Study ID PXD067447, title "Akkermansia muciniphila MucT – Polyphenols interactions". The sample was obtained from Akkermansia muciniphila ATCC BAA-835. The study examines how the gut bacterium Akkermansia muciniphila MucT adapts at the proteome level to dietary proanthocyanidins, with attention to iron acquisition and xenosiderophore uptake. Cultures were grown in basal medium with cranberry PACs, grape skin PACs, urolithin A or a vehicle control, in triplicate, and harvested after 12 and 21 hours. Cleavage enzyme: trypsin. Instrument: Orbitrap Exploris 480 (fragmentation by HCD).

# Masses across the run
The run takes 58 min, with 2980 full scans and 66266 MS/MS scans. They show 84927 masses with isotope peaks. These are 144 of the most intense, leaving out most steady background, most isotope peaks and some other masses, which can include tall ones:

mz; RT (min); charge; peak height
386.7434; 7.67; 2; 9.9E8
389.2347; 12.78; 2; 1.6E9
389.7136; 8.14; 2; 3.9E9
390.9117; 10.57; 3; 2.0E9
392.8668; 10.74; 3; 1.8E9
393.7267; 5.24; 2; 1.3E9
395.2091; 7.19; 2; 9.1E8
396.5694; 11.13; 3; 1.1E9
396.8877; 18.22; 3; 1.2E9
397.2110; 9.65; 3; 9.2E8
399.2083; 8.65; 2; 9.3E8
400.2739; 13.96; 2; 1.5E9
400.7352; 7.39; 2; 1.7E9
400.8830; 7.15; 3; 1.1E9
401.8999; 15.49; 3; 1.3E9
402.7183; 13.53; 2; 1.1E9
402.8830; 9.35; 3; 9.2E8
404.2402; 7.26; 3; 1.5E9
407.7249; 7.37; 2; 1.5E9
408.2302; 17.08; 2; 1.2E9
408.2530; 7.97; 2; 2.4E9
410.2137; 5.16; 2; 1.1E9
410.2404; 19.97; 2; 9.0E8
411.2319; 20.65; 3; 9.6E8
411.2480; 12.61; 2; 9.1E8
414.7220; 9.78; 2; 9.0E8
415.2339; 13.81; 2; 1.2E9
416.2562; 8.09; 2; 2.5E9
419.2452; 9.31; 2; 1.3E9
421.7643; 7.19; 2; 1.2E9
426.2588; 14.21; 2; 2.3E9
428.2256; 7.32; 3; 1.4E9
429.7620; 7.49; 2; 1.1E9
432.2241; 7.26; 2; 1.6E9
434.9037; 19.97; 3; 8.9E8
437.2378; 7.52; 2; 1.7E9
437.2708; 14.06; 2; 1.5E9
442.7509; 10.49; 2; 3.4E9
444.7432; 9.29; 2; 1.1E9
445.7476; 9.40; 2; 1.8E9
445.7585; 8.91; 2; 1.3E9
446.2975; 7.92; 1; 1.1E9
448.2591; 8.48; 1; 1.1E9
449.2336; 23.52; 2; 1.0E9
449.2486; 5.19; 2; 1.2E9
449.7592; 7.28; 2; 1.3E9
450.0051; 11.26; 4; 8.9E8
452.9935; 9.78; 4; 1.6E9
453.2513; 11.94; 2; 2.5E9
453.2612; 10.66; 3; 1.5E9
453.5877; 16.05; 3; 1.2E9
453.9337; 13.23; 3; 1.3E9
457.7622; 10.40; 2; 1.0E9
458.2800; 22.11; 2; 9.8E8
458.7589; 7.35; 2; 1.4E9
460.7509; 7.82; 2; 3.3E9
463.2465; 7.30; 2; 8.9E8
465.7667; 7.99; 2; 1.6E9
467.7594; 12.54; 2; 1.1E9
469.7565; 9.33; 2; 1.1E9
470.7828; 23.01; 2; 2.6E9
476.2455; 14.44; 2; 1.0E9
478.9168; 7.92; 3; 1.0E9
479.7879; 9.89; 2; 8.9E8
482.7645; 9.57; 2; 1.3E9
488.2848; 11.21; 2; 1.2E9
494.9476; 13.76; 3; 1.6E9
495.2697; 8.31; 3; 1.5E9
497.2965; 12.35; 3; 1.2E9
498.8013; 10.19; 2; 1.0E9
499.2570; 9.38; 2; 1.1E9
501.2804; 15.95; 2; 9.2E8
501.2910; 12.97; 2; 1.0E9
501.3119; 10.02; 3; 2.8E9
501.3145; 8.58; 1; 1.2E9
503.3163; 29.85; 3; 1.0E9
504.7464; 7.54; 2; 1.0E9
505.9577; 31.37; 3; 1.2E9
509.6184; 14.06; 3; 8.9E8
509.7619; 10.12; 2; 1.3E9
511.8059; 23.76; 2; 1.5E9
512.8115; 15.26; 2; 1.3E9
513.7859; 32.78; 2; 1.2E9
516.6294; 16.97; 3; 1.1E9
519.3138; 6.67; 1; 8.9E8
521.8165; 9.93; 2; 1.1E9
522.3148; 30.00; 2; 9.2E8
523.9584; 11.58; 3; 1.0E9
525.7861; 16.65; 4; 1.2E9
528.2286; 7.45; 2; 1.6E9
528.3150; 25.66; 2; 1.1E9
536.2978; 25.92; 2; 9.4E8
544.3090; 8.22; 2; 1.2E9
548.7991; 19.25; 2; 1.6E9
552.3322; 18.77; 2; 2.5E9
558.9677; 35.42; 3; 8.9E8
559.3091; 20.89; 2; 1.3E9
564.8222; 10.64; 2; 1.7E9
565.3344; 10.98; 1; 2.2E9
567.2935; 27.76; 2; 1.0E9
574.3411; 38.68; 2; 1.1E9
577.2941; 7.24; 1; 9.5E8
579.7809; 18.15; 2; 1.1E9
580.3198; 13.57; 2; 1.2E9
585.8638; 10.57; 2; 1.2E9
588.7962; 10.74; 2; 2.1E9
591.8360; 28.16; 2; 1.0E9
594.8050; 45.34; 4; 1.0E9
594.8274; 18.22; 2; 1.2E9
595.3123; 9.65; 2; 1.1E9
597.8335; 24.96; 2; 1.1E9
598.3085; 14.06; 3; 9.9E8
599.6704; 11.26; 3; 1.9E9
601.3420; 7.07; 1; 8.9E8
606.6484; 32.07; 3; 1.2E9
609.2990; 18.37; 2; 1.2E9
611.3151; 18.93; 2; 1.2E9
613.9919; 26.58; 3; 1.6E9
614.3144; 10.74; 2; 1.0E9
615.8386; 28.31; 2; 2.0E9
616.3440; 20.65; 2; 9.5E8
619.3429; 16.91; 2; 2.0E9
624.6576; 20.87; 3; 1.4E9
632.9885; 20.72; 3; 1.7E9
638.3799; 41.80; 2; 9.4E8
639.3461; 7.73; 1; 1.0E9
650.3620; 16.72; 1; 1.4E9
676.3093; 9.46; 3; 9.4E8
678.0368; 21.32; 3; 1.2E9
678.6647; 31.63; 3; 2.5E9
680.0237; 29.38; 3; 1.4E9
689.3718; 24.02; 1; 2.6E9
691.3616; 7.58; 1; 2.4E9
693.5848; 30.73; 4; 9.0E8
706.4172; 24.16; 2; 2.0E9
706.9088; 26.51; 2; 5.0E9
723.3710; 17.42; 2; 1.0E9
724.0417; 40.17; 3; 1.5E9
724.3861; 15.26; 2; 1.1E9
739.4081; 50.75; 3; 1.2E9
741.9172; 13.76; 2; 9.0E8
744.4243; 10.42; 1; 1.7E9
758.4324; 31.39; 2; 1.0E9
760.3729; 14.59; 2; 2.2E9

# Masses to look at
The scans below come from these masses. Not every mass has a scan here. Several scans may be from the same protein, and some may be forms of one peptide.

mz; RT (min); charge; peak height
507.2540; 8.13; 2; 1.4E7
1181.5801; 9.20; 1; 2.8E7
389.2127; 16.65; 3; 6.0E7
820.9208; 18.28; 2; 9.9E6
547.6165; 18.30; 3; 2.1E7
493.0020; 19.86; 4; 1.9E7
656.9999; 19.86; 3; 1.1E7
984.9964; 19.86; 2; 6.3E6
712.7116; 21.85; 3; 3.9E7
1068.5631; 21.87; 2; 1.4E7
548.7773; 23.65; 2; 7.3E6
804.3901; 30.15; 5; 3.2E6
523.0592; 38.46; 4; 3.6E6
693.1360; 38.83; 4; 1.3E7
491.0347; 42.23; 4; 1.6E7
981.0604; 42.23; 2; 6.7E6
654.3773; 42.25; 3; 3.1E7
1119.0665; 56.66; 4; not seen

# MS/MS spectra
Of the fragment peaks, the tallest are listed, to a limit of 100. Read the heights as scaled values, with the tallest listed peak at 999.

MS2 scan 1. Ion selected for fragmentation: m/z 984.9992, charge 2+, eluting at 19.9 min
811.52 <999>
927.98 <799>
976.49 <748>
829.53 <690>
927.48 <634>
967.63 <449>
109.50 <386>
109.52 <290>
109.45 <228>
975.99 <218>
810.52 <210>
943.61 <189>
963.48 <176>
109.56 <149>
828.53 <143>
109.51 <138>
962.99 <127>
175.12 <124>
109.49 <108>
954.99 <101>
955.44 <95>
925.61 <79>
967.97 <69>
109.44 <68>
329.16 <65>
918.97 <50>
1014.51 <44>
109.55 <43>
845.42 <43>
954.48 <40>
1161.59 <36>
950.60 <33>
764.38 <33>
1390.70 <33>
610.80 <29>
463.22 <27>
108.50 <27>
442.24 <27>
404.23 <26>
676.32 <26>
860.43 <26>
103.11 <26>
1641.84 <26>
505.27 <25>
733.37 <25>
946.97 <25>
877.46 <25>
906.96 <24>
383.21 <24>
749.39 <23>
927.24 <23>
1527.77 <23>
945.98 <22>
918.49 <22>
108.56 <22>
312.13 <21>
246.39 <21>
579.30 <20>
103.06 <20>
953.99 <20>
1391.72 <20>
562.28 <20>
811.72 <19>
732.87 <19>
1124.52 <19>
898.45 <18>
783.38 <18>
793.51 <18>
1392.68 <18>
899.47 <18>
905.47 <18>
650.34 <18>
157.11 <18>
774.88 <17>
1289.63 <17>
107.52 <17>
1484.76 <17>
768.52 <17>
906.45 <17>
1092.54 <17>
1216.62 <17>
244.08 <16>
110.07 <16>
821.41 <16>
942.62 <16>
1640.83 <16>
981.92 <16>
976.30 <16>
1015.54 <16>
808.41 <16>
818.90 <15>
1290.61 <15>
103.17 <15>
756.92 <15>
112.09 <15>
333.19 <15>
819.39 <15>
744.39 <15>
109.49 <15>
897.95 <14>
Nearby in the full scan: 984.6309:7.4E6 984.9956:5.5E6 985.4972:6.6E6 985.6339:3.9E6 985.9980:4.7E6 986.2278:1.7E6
Peak annotations: 175.12: y1, 333.19: y3, 404.23: y4, 505.27: y5, 749.39: y7, 877.46: y8, 1014.51: y9, 1161.59: y10, 1289.63: y11, 1390.70: y12, 1527.77: y13, 764.38: y13 2+, 1640.83: y14, 927.48: y16 2+, 329.16: b3, 442.24: b4, 579.30: b5, 808.41: b7, 1092.54: b9, 610.80: b10 2+, 676.32: b11 2+, 732.87: b12 2+, 783.38: b13 2+, 818.90: b14 2+, 897.95: b16 2+, 157.11: y1-H2O, 860.43: y8-NH3, 918.49: y16-H2O 2+, 918.97: y16-NH3 2+, 312.13: b3-NH3, 562.28: b5-NH3, 774.88: b13-NH3 2+, 975.99: precursor-H2O 2+, 976.49: precursor-NH3 2+, 110.07: immonium H, 112.09: immonium R-NH3, 733.37: b12 2+ 13C, 898.45: b16 2+ 13C, 927.98: y16 2+ 13C, 1641.84: y14 13C
Proposed peptides: {"DGRIHTQFHQMLTATGR": "very high"}

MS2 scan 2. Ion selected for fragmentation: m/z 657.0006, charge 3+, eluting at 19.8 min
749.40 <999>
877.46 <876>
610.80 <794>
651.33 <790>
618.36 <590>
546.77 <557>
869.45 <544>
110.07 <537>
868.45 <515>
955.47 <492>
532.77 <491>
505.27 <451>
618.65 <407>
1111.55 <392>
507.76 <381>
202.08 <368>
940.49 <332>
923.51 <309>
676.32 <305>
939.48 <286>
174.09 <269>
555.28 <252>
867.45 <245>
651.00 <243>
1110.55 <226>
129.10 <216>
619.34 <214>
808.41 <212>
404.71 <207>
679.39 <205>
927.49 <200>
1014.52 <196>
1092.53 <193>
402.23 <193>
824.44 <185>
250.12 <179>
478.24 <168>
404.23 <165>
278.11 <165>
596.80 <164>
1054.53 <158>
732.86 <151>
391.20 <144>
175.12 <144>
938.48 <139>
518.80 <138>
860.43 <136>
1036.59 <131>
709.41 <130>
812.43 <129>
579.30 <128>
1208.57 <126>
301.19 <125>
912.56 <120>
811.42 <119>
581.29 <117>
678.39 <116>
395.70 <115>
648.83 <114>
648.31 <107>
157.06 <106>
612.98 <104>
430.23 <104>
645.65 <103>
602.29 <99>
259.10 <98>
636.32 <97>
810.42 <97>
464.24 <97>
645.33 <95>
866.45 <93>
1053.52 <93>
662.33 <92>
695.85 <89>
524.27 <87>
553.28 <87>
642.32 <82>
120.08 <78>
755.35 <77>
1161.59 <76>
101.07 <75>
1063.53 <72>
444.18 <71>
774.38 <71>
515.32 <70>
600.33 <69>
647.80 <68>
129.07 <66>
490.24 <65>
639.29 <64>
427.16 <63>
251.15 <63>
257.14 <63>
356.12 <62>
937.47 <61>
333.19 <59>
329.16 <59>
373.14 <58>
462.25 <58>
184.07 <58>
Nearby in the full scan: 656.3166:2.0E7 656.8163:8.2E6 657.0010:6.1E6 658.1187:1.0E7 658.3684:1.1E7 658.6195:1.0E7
The same neutral mass as scan 1, at another charge and at about the same time. The peaks in common include that scan's y1, y3, y5, y7, y8, y9, y10 and y16 2+.
Peak annotations: 175.12: y1, 333.19: y3, 505.27: y5, 618.36: y6, 749.40: y7, 877.46: y8, 1014.52: y9, 507.76: y9 2+, 1161.59: y10, 581.29: y10 2+, 645.33: y11 2+, 695.85: y12 2+, 927.49: y16 2+, 618.65: y16 3+, 579.30: b5, 808.41: b7, 404.71: b7 2+, 955.47: b8, 478.24: b8 2+, 1092.53: b9, 546.77: b9 2+, 610.80: b10 2+, 676.32: b11 2+, 732.86: b12 2+, 860.43: y8-NH3, 430.23: y8-H2O 2+, 636.32: y11-H2O 2+, 395.70: b7-H2O 2+, 937.47: b8-H2O, 602.29: b10-NH3 2+, 774.38: b13-H2O 2+, 651.00: precursor-H2O 3+, 651.33: precursor-NH3 3+, 251.15: internal IH, 101.07: immonium Q, 110.07: immonium H, 120.08: immonium F
Proposed peptides: {"DGRIHTQFHQMLTATGR": "very high"}

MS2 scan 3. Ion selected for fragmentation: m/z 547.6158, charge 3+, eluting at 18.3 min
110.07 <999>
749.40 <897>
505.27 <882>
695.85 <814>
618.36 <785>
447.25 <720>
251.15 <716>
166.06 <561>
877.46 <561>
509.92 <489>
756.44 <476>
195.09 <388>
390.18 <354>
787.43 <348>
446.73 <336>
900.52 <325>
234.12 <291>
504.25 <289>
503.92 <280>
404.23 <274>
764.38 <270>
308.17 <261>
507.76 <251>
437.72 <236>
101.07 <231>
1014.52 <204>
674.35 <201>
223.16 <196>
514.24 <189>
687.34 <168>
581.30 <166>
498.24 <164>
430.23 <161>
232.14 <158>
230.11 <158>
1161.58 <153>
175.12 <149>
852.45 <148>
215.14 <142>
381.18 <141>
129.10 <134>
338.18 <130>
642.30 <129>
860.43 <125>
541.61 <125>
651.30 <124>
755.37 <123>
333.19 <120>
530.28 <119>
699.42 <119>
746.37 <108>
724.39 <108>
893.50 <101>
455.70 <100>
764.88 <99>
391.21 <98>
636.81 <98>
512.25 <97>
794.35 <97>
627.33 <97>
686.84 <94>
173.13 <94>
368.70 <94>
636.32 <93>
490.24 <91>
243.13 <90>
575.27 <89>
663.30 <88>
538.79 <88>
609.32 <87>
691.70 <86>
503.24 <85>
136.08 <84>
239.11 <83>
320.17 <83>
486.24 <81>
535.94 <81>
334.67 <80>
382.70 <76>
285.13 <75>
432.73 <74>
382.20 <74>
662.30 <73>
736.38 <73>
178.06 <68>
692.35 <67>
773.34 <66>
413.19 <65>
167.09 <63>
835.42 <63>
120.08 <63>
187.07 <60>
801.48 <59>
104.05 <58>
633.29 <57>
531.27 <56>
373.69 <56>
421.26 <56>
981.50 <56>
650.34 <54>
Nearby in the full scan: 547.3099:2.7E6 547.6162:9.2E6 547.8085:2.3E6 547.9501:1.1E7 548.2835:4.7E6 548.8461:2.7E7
Compared with scan 2, the neutral mass is about 328.15 Da lighter. The peaks in common include that scan's y6, y7, y8, y9, y9 2+, y10, y10 2+ and y12 2+. Moved by the same mass, divided by the ion's charge: that scan's b5 to 251.15 (b2 here), b8 to 627.33 (b5 here), b9 to 764.38 (b6 here), b9 2+ to 382.70 (b6 2+ here), b10 2+ to 446.73 (b7 2+ here).
Peak annotations: 175.12: y1, 232.14: y2, 333.19: y3, 404.23: y4, 505.27: y5, 618.36: y6, 749.40: y7, 877.46: y8, 1014.52: y9, 507.76: y9 2+, 1161.58: y10, 581.30: y10 2+, 695.85: y12 2+, 509.92: y13 3+, 251.15: b2, 627.33: b5, 764.38: b6, 382.70: b6 2+, 446.73: b7 2+, 512.25: b8 2+, 860.43: y8-NH3, 430.23: y8-H2O 2+, 636.32: y11-H2O 2+, 636.81: y11-NH3 2+, 686.84: y12-H2O 2+, 687.34: y12-NH3 2+, 755.37: y13-H2O 2+, 609.32: b5-H2O, 746.37: b6-H2O, 373.69: b6-H2O 2+, 437.72: b7-H2O 2+, 503.24: b8-H2O 2+, 223.16: a2, 736.38: a6, 541.61: precursor-H2O 3+, 215.14: internal LT, 230.11: internal TQ, 239.11: internal HT, 285.13: internal FH, 413.19: internal QFH, 514.24: internal HTQF, 101.07: immonium Q, 104.05: immonium M, 110.07: immonium H, 120.08: immonium F
Proposed peptides: {"IHTQFHQMLTATGR": "very high"}
Probably co-isolated: SLHGNISLPR [z=2] - 338.18: b3, 699.42: y6, 756.44: y7, 893.50: y8

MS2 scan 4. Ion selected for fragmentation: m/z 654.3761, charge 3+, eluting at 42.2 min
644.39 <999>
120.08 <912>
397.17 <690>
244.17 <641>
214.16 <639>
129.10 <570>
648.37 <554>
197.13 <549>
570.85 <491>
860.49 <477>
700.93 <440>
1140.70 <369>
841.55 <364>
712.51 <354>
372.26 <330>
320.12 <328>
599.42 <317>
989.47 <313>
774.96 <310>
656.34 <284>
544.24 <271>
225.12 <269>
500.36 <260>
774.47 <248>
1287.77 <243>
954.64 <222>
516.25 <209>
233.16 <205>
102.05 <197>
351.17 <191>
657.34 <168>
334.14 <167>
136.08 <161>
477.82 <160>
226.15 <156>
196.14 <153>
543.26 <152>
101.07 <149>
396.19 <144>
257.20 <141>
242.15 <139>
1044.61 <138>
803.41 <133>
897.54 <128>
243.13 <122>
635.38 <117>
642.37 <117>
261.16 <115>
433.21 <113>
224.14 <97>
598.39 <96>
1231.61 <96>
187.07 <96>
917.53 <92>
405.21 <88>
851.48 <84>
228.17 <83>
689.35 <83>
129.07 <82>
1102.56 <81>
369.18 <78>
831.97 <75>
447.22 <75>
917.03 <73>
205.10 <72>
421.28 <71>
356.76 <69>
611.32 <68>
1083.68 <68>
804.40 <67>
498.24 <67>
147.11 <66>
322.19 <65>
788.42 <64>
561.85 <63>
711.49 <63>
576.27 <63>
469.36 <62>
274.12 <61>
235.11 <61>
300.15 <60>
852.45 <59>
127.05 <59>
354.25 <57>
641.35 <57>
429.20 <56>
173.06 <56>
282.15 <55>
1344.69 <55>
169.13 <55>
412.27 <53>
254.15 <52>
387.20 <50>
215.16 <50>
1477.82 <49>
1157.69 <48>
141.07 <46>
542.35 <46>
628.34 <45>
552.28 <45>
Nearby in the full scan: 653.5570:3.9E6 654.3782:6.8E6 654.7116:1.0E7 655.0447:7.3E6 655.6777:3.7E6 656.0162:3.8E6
Peak annotations: 147.11: y1, 244.17: y2, 372.26: y3, 500.36: y4, 599.42: y5, 712.51: y6, 356.76: y6 2+, 841.55: y7, 421.28: y7 2+, 954.64: y8, 477.82: y8 2+, 1083.68: y9, 542.35: y9 2+, 1140.70: y10, 570.85: y10 2+, 1287.77: y11, 644.39: y11 2+, 700.93: y12 2+, 774.47: y13 2+, 831.97: y14 2+, 860.49: y15 2+, 917.03: y16 2+, 242.15: b2, 129.10: y1-H2O, 226.15: y2-H2O, 354.25: y3-H2O, 412.27: y7-H2O 2+, 561.85: y10-H2O 2+, 635.38: y11-H2O 2+, 851.48: y15-H2O 2+, 224.14: b2-H2O, 225.12: b2-NH3, 282.15: b3-NH3, 396.19: b4-H2O, 397.17: b4-NH3, 543.26: b5-H2O, 544.24: b5-NH3, 656.34: b6-H2O, 803.41: b7-H2O, 989.47: b9-H2O, 1102.56: b10-H2O, 1231.61: b11-H2O, 1344.69: b12-H2O, 101.07: a1, 214.16: a2, 648.37: precursor-H2O 3+, 173.06: internal GD, 187.07: internal GE, 205.10: internal FG, 228.17: internal VK, 233.16: internal FL-CO, 243.13: internal EL, 257.20: internal KK, 261.16: internal FL, 300.15: internal GEL, 320.12: internal GDF, 334.14: internal FGE, 429.20: internal GELE, 433.21: internal LGDF, 447.22: internal LFGE, 102.05: immonium E, 120.08: immonium F, 774.96: y13 2+ 13C, 917.53: y16 2+ 13C
Proposed peptides: {"QLGDFLFGELELVKKPK": "very high"}

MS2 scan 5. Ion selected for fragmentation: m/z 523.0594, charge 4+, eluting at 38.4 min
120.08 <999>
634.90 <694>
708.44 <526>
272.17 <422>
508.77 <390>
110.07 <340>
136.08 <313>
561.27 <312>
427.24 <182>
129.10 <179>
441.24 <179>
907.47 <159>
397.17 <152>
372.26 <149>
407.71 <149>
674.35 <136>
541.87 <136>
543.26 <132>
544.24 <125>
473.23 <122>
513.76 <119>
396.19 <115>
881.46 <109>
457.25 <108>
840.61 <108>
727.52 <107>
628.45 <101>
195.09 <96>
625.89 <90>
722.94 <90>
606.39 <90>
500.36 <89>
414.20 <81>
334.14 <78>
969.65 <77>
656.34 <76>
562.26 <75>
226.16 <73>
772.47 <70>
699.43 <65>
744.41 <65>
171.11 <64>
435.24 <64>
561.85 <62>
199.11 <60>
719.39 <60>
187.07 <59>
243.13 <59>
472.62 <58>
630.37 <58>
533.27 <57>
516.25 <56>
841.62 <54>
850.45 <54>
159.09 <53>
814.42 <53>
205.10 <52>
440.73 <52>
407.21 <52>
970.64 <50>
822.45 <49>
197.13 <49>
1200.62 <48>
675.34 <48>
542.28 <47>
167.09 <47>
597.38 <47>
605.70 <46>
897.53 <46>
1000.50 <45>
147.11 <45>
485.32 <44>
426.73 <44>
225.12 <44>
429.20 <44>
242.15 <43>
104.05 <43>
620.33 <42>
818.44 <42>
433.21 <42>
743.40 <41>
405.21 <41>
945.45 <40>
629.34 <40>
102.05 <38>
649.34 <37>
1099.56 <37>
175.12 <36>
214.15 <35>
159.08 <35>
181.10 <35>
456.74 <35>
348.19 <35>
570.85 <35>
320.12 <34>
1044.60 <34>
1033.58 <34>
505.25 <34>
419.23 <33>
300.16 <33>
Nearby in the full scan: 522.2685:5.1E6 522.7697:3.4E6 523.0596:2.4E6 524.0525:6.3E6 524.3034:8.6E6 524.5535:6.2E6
Against scan 4, the neutral mass is about 128.10 Da heavier. Shared peaks include that scan's b2 and y1. Shifted by that mass: scan 4's y2 to 372.26 (y3 here), y3 to 500.36 (y4 here), y4 to 628.45 (y5 here), y5 to 727.52 (y6 here), y6 to 840.61 (y7 here).
Peak annotations: 147.11: y1, 372.26: y3, 500.36: y4, 628.45: y5, 727.52: y6, 840.61: y7, 969.65: y8, 485.32: y8 2+, 541.87: y9 2+, 606.39: y10 2+, 634.90: y11 2+, 708.44: y12 2+, 472.62: y12 3+, 242.15: b2, 414.20: b4, 561.27: b5, 674.35: b6, 129.10: y1-H2O, 625.89: y11-H2O 2+, 699.43: y12-H2O 2+, 225.12: b2-NH3, 396.19: b4-H2O, 397.17: b4-NH3, 543.26: b5-H2O, 544.24: b5-NH3, 656.34: b6-H2O, 214.15: a2, 159.08: internal GE-CO, 171.11: internal LG, 187.07: internal GE, 205.10: internal FG, 226.16: internal KP, 243.13: internal EL, 300.16: internal GEL, 320.12: internal GDF, 334.14: internal FGE, 429.20: internal GELE, 433.21: internal LGDF, 102.05: immonium E, 120.08: immonium F
Proposed peptides: {"QLGDFLFGELELVKKPKK": "very high"}

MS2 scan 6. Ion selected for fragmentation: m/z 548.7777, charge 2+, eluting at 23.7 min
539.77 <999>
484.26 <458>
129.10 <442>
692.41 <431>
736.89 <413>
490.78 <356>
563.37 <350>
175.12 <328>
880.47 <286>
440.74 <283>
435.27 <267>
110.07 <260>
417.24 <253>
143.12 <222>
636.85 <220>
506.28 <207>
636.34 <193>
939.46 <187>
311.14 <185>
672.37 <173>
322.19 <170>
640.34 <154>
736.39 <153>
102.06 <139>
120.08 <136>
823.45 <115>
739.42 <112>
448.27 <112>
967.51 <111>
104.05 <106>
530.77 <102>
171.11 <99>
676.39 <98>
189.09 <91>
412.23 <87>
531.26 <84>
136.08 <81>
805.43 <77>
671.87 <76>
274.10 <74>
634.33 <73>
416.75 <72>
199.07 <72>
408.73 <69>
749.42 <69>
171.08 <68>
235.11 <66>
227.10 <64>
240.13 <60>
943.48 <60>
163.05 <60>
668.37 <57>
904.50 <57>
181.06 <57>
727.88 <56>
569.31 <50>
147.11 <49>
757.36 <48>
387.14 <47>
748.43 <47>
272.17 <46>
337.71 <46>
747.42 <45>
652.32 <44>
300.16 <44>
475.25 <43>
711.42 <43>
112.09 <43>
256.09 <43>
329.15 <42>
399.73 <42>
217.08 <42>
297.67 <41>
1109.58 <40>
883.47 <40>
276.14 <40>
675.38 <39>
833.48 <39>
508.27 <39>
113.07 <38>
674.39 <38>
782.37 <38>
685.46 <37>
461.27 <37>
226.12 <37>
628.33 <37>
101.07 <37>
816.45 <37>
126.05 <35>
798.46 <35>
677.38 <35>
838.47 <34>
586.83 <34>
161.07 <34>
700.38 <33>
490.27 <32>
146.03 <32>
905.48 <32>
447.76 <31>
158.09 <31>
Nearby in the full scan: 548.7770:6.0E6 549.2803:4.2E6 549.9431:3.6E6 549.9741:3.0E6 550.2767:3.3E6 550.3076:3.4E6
Peak annotations: 175.12: y1, 322.19: y2, 435.27: y3, 563.37: y4, 692.41: y5, 823.45: y6, 412.23: y6 2+, 880.47: y7, 440.74: y7 2+, 967.51: y8, 484.26: y8 2+, 217.08: b2, 274.10: b3, 158.09: y1-NH3, 674.39: y5-H2O, 675.38: y5-NH3, 337.71: y5-H2O 2+, 475.25: y8-H2O 2+, 199.07: b2-H2O, 256.09: b3-H2O, 387.14: b4-H2O, 757.36: b7-H2O, 102.06: a1, 189.09: a2, 539.77: precursor-H2O 2+, 104.05: immonium M, 112.09: immonium R-NH3, 120.08: immonium F
Proposed peptides: {"ESGMEKLFR": "very high"}

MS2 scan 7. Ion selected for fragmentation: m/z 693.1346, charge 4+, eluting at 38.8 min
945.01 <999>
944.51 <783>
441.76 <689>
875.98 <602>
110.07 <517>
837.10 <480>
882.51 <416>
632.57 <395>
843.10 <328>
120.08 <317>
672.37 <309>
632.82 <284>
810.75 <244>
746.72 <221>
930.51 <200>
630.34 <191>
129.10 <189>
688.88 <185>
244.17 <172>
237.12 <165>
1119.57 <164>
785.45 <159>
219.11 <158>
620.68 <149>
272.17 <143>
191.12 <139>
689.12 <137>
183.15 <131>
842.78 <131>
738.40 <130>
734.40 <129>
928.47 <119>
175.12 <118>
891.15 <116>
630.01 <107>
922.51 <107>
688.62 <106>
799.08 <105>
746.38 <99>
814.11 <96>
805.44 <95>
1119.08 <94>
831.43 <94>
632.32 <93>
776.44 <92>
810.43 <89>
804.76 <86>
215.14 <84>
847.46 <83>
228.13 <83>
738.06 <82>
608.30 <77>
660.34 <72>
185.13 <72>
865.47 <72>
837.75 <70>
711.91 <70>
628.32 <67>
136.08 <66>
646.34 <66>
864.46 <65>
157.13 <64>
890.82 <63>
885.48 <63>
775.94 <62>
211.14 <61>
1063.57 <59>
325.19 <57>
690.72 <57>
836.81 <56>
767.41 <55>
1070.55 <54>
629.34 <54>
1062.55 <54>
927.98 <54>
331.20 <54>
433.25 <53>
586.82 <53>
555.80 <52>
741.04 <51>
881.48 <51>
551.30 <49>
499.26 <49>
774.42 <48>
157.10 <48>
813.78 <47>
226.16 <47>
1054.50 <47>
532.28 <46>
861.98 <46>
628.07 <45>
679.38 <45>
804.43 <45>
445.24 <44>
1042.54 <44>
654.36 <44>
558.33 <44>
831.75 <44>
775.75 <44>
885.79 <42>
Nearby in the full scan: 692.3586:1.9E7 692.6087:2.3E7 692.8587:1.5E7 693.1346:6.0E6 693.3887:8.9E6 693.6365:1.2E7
Peak annotations: 244.17: y2, 331.20: y3, 445.24: y4, 558.33: y5, 672.37: y6, 785.45: y7, 882.51: y8, 441.76: y8 2+, 734.40: y20 3+, 810.43: y22 3+, 890.82: y25 3+, 157.10: b2, 228.13: b3, 711.91: b13 2+, 776.44: b14 2+, 847.46: b16 2+, 875.98: b17 2+, 944.51: b18 2+, 630.01: b18 3+, 738.06: b21 3+, 775.75: b22 3+, 813.78: b23 3+, 842.78: b24 3+, 226.16: y2-H2O, 654.36: y6-H2O, 865.47: y8-NH3, 433.25: y8-NH3 2+, 864.46: y16-H2O 2+, 1063.57: y19-H2O 2+, 767.41: b14-H2O 2+, 129.10: a2, 688.62: precursor-H2O 4+, 688.88: precursor-NH3 4+, 157.13: internal AI-CO, 183.15: internal PL-CO, 185.13: internal AI, 211.14: internal PL, 325.19: internal PLN, 110.07: immonium H, 630.34: b18 3+ 13C, 689.12: precursor-NH3 4+ 13C, 738.40: b21 3+ 13C, 814.11: b23 3+ 13C, 891.15: y25 3+ 13C, 945.01: b18 2+ 13C
Proposed peptides: {"VGAIIDGLRERIEEAAGHPLNLNSPK": "very high"}

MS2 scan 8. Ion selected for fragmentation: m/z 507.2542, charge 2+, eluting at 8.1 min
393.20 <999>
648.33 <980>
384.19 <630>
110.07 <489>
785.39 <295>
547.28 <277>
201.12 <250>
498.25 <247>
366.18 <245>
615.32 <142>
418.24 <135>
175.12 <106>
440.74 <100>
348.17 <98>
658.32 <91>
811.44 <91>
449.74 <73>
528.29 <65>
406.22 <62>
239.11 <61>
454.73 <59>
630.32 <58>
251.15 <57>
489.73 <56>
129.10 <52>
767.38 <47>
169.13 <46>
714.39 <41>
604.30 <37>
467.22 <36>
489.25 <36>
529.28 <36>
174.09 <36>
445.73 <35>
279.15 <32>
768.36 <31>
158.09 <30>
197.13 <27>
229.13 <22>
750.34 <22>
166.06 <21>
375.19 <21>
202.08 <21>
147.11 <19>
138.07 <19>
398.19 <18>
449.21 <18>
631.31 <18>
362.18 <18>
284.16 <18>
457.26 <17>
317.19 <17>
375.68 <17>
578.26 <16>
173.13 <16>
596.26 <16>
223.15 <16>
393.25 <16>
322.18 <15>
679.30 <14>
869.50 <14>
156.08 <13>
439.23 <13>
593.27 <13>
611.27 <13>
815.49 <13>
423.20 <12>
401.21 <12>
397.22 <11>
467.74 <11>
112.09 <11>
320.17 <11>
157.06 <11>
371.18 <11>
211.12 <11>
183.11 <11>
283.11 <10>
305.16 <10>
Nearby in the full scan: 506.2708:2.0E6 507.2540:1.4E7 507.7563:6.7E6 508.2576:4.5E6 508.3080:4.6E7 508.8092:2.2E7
Peak annotations: 175.12: y1, 317.19: y3, 418.24: y4, 547.28: y5, 648.33: y6, 785.39: y7, 393.20: y7 2+, 449.74: y8 2+, 366.18: b3, 467.22: b4, 596.26: b5, 158.09: y1-NH3, 229.13: y2-NH3, 401.21: y4-NH3, 529.28: y5-H2O, 630.32: y6-H2O, 631.31: y6-NH3, 767.38: y7-H2O, 384.19: y7-H2O 2+, 440.74: y8-H2O 2+, 348.17: b3-H2O, 449.21: b4-H2O, 578.26: b5-H2O, 679.30: b6-H2O, 750.34: b7-H2O, 201.12: a2, 439.23: a4, 498.25: precursor-H2O 2+, 211.12: internal HT-CO, 223.15: internal IH-CO, 239.11: internal HT, 251.15: internal IH, 110.07: immonium H, 112.09: immonium R-NH3
Proposed peptides: {"DIHTETAAR": "very high"}
Probably co-isolated: NSPVSPQQR [z=2] - 202.08: b2, 528.29: y4, 615.32: y5, 714.39: y6, 811.44: y7

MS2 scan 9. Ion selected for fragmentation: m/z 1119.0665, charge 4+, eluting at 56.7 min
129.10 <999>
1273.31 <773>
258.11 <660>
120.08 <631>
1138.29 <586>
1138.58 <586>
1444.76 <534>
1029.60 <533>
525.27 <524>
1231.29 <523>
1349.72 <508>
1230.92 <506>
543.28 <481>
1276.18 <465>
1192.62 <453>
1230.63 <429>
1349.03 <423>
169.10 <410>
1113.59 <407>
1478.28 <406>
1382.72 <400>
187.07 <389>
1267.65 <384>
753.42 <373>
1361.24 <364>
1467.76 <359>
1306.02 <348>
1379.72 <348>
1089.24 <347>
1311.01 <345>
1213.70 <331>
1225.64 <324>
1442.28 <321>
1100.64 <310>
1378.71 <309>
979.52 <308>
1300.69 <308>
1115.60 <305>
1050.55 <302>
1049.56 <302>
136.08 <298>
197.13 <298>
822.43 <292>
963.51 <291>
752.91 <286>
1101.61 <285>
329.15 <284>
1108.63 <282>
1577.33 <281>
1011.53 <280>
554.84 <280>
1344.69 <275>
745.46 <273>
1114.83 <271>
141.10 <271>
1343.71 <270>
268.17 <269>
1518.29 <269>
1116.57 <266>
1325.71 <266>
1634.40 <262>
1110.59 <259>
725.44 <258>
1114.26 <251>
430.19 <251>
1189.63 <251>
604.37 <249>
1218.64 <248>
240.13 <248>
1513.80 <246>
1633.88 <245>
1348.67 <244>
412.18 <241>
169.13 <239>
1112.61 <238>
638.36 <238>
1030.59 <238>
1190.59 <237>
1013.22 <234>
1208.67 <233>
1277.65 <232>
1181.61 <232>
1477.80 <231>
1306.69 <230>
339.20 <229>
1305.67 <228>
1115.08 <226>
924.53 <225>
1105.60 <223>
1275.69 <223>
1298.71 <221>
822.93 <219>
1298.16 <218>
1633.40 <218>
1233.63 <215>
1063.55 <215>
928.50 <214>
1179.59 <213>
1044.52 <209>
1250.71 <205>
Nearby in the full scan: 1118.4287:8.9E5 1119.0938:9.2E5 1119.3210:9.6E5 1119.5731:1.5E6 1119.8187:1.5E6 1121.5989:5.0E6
Peak annotations: 979.52: y9, 1050.55: y10, 1378.71: y13, 822.43: y15 2+, 928.50: y17 2+, 1444.76: y26 2+, 963.51: y26 3+, 1518.29: y27 2+, 1273.31: y33 3+, 1311.01: y34 3+, 1348.67: y35 3+, 187.07: b2, 258.11: b3, 329.15: b4, 430.19: b5, 543.28: b6, 412.18: b5-H2O, 525.27: b6-H2O, 638.36: b7-H2O, 1114.83: precursor-NH3 4+, 120.08: immonium F, 136.08: immonium Y, 1115.08: precursor-NH3 4+ 13C, 1379.72: y13 13C
Proposed peptides: {"GEAATLIENYFTQFPVVKSFMEDLVHKAEQAGYAETLLGR": "high"}

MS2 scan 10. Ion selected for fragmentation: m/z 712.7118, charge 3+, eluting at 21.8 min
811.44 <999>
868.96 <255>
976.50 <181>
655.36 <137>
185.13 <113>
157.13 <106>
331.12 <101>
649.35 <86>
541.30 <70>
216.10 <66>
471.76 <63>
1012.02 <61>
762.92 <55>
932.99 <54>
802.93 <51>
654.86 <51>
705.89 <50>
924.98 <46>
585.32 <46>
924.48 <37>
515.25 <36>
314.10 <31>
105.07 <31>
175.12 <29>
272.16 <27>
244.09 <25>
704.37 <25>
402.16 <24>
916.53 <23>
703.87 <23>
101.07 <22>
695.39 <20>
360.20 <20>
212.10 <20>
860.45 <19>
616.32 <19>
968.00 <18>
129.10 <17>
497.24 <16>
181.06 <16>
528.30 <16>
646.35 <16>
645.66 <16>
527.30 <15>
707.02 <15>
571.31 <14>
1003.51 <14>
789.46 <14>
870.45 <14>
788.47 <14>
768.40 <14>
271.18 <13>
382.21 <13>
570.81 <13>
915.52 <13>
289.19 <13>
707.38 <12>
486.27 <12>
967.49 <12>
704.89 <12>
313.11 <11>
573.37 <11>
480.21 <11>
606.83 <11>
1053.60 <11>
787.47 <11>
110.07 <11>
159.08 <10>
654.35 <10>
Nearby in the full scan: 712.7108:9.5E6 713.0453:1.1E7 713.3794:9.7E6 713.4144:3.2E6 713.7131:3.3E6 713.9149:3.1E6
Peak annotations: 175.12: y1, 360.20: y3, 471.76: y8 2+, 528.30: y9 2+, 585.32: y10 2+, 649.35: y11 2+, 705.89: y12 2+, 762.92: y13 2+, 811.44: y14 2+, 868.96: y15 2+, 932.99: y16 2+, 976.50: y17 2+, 1012.02: y18 2+, 185.13: b2, 272.16: b3, 515.25: b5, 802.93: y14-NH3 2+, 860.45: y15-NH3 2+, 924.48: y16-NH3 2+, 1003.51: y18-NH3 2+, 382.21: b4-H2O, 497.24: b5-H2O, 157.13: a2, 159.08: internal AS, 212.10: internal PN, 216.10: internal SQ, 244.09: internal QD, 313.11: internal SQD-H2O, 331.12: internal SQD, 402.16: internal ASQD, 101.07: immonium Q, 924.98: y16-NH3 2+ 13C
Proposed peptides: {"LASQDPNLQNIPVRTEQGR": "very high"}

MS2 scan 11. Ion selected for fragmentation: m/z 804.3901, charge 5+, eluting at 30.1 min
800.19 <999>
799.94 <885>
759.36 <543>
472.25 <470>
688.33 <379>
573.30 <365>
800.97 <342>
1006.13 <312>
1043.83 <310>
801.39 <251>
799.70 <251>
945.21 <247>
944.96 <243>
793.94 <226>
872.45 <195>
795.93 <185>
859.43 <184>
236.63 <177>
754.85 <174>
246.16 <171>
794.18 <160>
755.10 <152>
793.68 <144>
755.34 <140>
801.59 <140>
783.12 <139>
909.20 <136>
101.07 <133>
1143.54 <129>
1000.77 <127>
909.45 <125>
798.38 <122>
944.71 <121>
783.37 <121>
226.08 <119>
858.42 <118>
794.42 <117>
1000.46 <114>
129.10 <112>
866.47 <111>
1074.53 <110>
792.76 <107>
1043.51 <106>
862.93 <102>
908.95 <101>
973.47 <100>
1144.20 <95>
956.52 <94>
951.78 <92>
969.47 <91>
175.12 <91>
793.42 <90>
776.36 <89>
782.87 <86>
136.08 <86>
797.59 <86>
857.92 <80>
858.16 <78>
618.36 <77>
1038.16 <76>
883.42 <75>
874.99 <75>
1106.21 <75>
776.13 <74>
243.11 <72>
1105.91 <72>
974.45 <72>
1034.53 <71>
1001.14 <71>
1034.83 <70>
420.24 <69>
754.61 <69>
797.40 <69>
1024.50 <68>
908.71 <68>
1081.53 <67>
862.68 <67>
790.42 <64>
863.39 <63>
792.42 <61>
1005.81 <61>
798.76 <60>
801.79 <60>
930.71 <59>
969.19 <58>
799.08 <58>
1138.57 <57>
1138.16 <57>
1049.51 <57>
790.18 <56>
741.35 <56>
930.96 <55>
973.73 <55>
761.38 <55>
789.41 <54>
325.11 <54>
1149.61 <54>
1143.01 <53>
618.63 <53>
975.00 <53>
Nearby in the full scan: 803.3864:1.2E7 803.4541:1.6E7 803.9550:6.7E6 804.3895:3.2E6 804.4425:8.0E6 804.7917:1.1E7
Peak annotations: 175.12: y1, 246.16: y2, 472.25: y4, 236.63: y4 2+, 573.30: y5, 688.33: y6, 759.36: y7, 872.45: y8, 859.43: y14 2+, 1074.53: y18 2+, 1138.57: y19 2+, 243.11: b2, 1049.51: b26 3+, 226.08: b2-NH3, 863.39: b15-NH3 2+, 101.07: a1, 136.08: immonium Y
Proposed peptides: {"QNGSGQMDLFEERHLKTVDDFRHEYIIADTPEAR": "high"}

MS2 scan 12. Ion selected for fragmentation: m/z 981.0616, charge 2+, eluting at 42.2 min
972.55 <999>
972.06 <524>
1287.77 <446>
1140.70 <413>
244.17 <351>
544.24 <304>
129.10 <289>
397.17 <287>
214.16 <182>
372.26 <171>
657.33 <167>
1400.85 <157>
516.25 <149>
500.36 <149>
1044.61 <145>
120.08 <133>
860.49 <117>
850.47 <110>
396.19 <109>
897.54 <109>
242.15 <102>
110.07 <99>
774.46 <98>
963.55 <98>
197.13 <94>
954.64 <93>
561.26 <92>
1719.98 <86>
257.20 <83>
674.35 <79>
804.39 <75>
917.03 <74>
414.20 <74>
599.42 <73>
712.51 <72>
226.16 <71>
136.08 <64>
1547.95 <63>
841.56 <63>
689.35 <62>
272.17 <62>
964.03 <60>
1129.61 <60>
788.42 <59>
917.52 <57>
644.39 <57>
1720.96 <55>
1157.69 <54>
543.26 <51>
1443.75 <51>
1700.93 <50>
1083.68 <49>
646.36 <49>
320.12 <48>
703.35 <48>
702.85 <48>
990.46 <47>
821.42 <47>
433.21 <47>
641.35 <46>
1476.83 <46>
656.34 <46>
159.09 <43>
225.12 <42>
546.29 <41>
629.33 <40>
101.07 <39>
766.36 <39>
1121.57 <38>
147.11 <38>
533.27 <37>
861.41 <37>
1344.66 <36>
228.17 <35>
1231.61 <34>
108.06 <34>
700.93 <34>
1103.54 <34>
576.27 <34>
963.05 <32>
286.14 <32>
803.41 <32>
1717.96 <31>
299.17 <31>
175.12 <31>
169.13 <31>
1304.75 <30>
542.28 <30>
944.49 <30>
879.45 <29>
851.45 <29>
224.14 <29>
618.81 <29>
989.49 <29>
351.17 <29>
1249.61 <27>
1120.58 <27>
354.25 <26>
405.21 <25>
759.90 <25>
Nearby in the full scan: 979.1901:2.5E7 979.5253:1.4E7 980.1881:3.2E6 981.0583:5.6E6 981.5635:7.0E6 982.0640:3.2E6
Same neutral mass as scan 4, at another charge and at about the same time. Shared peaks include that scan's y9, y10, y11, y11 2+, y12 2+, y13 2+, y15 2+ and y16 2+.
Peak annotations: 147.11: y1, 244.17: y2, 372.26: y3, 500.36: y4, 599.42: y5, 712.51: y6, 841.56: y7, 954.64: y8, 1083.68: y9, 1140.70: y10, 1287.77: y11, 644.39: y11 2+, 1400.85: y12, 700.93: y12 2+, 774.46: y13 2+, 1719.98: y15, 860.49: y15 2+, 917.03: y16 2+, 242.15: b2, 299.17: b3, 414.20: b4, 561.26: b5, 674.35: b6, 821.42: b7, 1120.58: b10, 1249.61: b11, 1717.96: b15, 129.10: y1-H2O, 226.16: y2-H2O, 354.25: y3-H2O, 224.14: b2-H2O, 225.12: b2-NH3, 396.19: b4-H2O, 397.17: b4-NH3, 543.26: b5-H2O, 544.24: b5-NH3, 656.34: b6-H2O, 657.33: b6-NH3, 803.41: b7-H2O, 804.39: b7-NH3, 861.41: b8-NH3, 989.49: b9-H2O, 990.46: b9-NH3, 1103.54: b10-NH3, 1231.61: b11-H2O, 1443.75: b13-H2O, 1700.93: b15-NH3, 850.47: b15-H2O 2+, 101.07: a1, 214.16: a2, 533.27: a5, 972.06: precursor-H2O 2+, 972.55: precursor-NH3 2+, 228.17: internal VK, 257.20: internal KK, 286.14: internal LGD, 320.12: internal GDF, 433.21: internal LGDF, 120.08: immonium F
Proposed peptides: {"QLGDFLFGELELVKKPK": "very high"}

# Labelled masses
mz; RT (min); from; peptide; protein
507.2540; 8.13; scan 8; DIHTETAAR; polA
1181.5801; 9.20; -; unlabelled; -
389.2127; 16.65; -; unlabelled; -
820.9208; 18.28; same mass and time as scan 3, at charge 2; IHTQFHQMLTATGR; polA
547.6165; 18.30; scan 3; IHTQFHQMLTATGR; polA
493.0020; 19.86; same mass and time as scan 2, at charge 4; DGRIHTQFHQMLTATGR; polA
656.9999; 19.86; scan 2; DGRIHTQFHQMLTATGR; polA
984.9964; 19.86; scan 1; DGRIHTQFHQMLTATGR; polA
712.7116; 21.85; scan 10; LASQDPNLQNIPVRTEQGR; polA
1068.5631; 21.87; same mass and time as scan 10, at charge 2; LASQDPNLQNIPVRTEQGR; polA
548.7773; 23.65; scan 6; ESGMEKLFR; polA
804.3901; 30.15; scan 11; QNGSGQMDLFEERHLKTVDDFRHEYIIADTPEAR; polA
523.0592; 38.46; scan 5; QLGDFLFGELELVKKPKK; polA
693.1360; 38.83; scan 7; VGAIIDGLRERIEEAAGHPLNLNSPK; polA
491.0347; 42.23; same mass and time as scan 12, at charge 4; QLGDFLFGELELVKKPK; polA
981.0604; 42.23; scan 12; QLGDFLFGELELVKKPK; polA
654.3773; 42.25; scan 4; QLGDFLFGELELVKKPK; polA
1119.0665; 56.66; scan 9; GEAATLIENYFTQFPVVKSFMEDLVHKAEQAGYAETLLGR; polA

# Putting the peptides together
- Scans 1, 2, 3, 4, 5, 6, 7, 8, 9, 10, 11 and 12: 10 peptides of DNA polymerase I (polA, B2UNN5). These scans cover residues 334-367, 535-543, 575-618, 669-704, 750-758 and 800-839 of its 945 residues.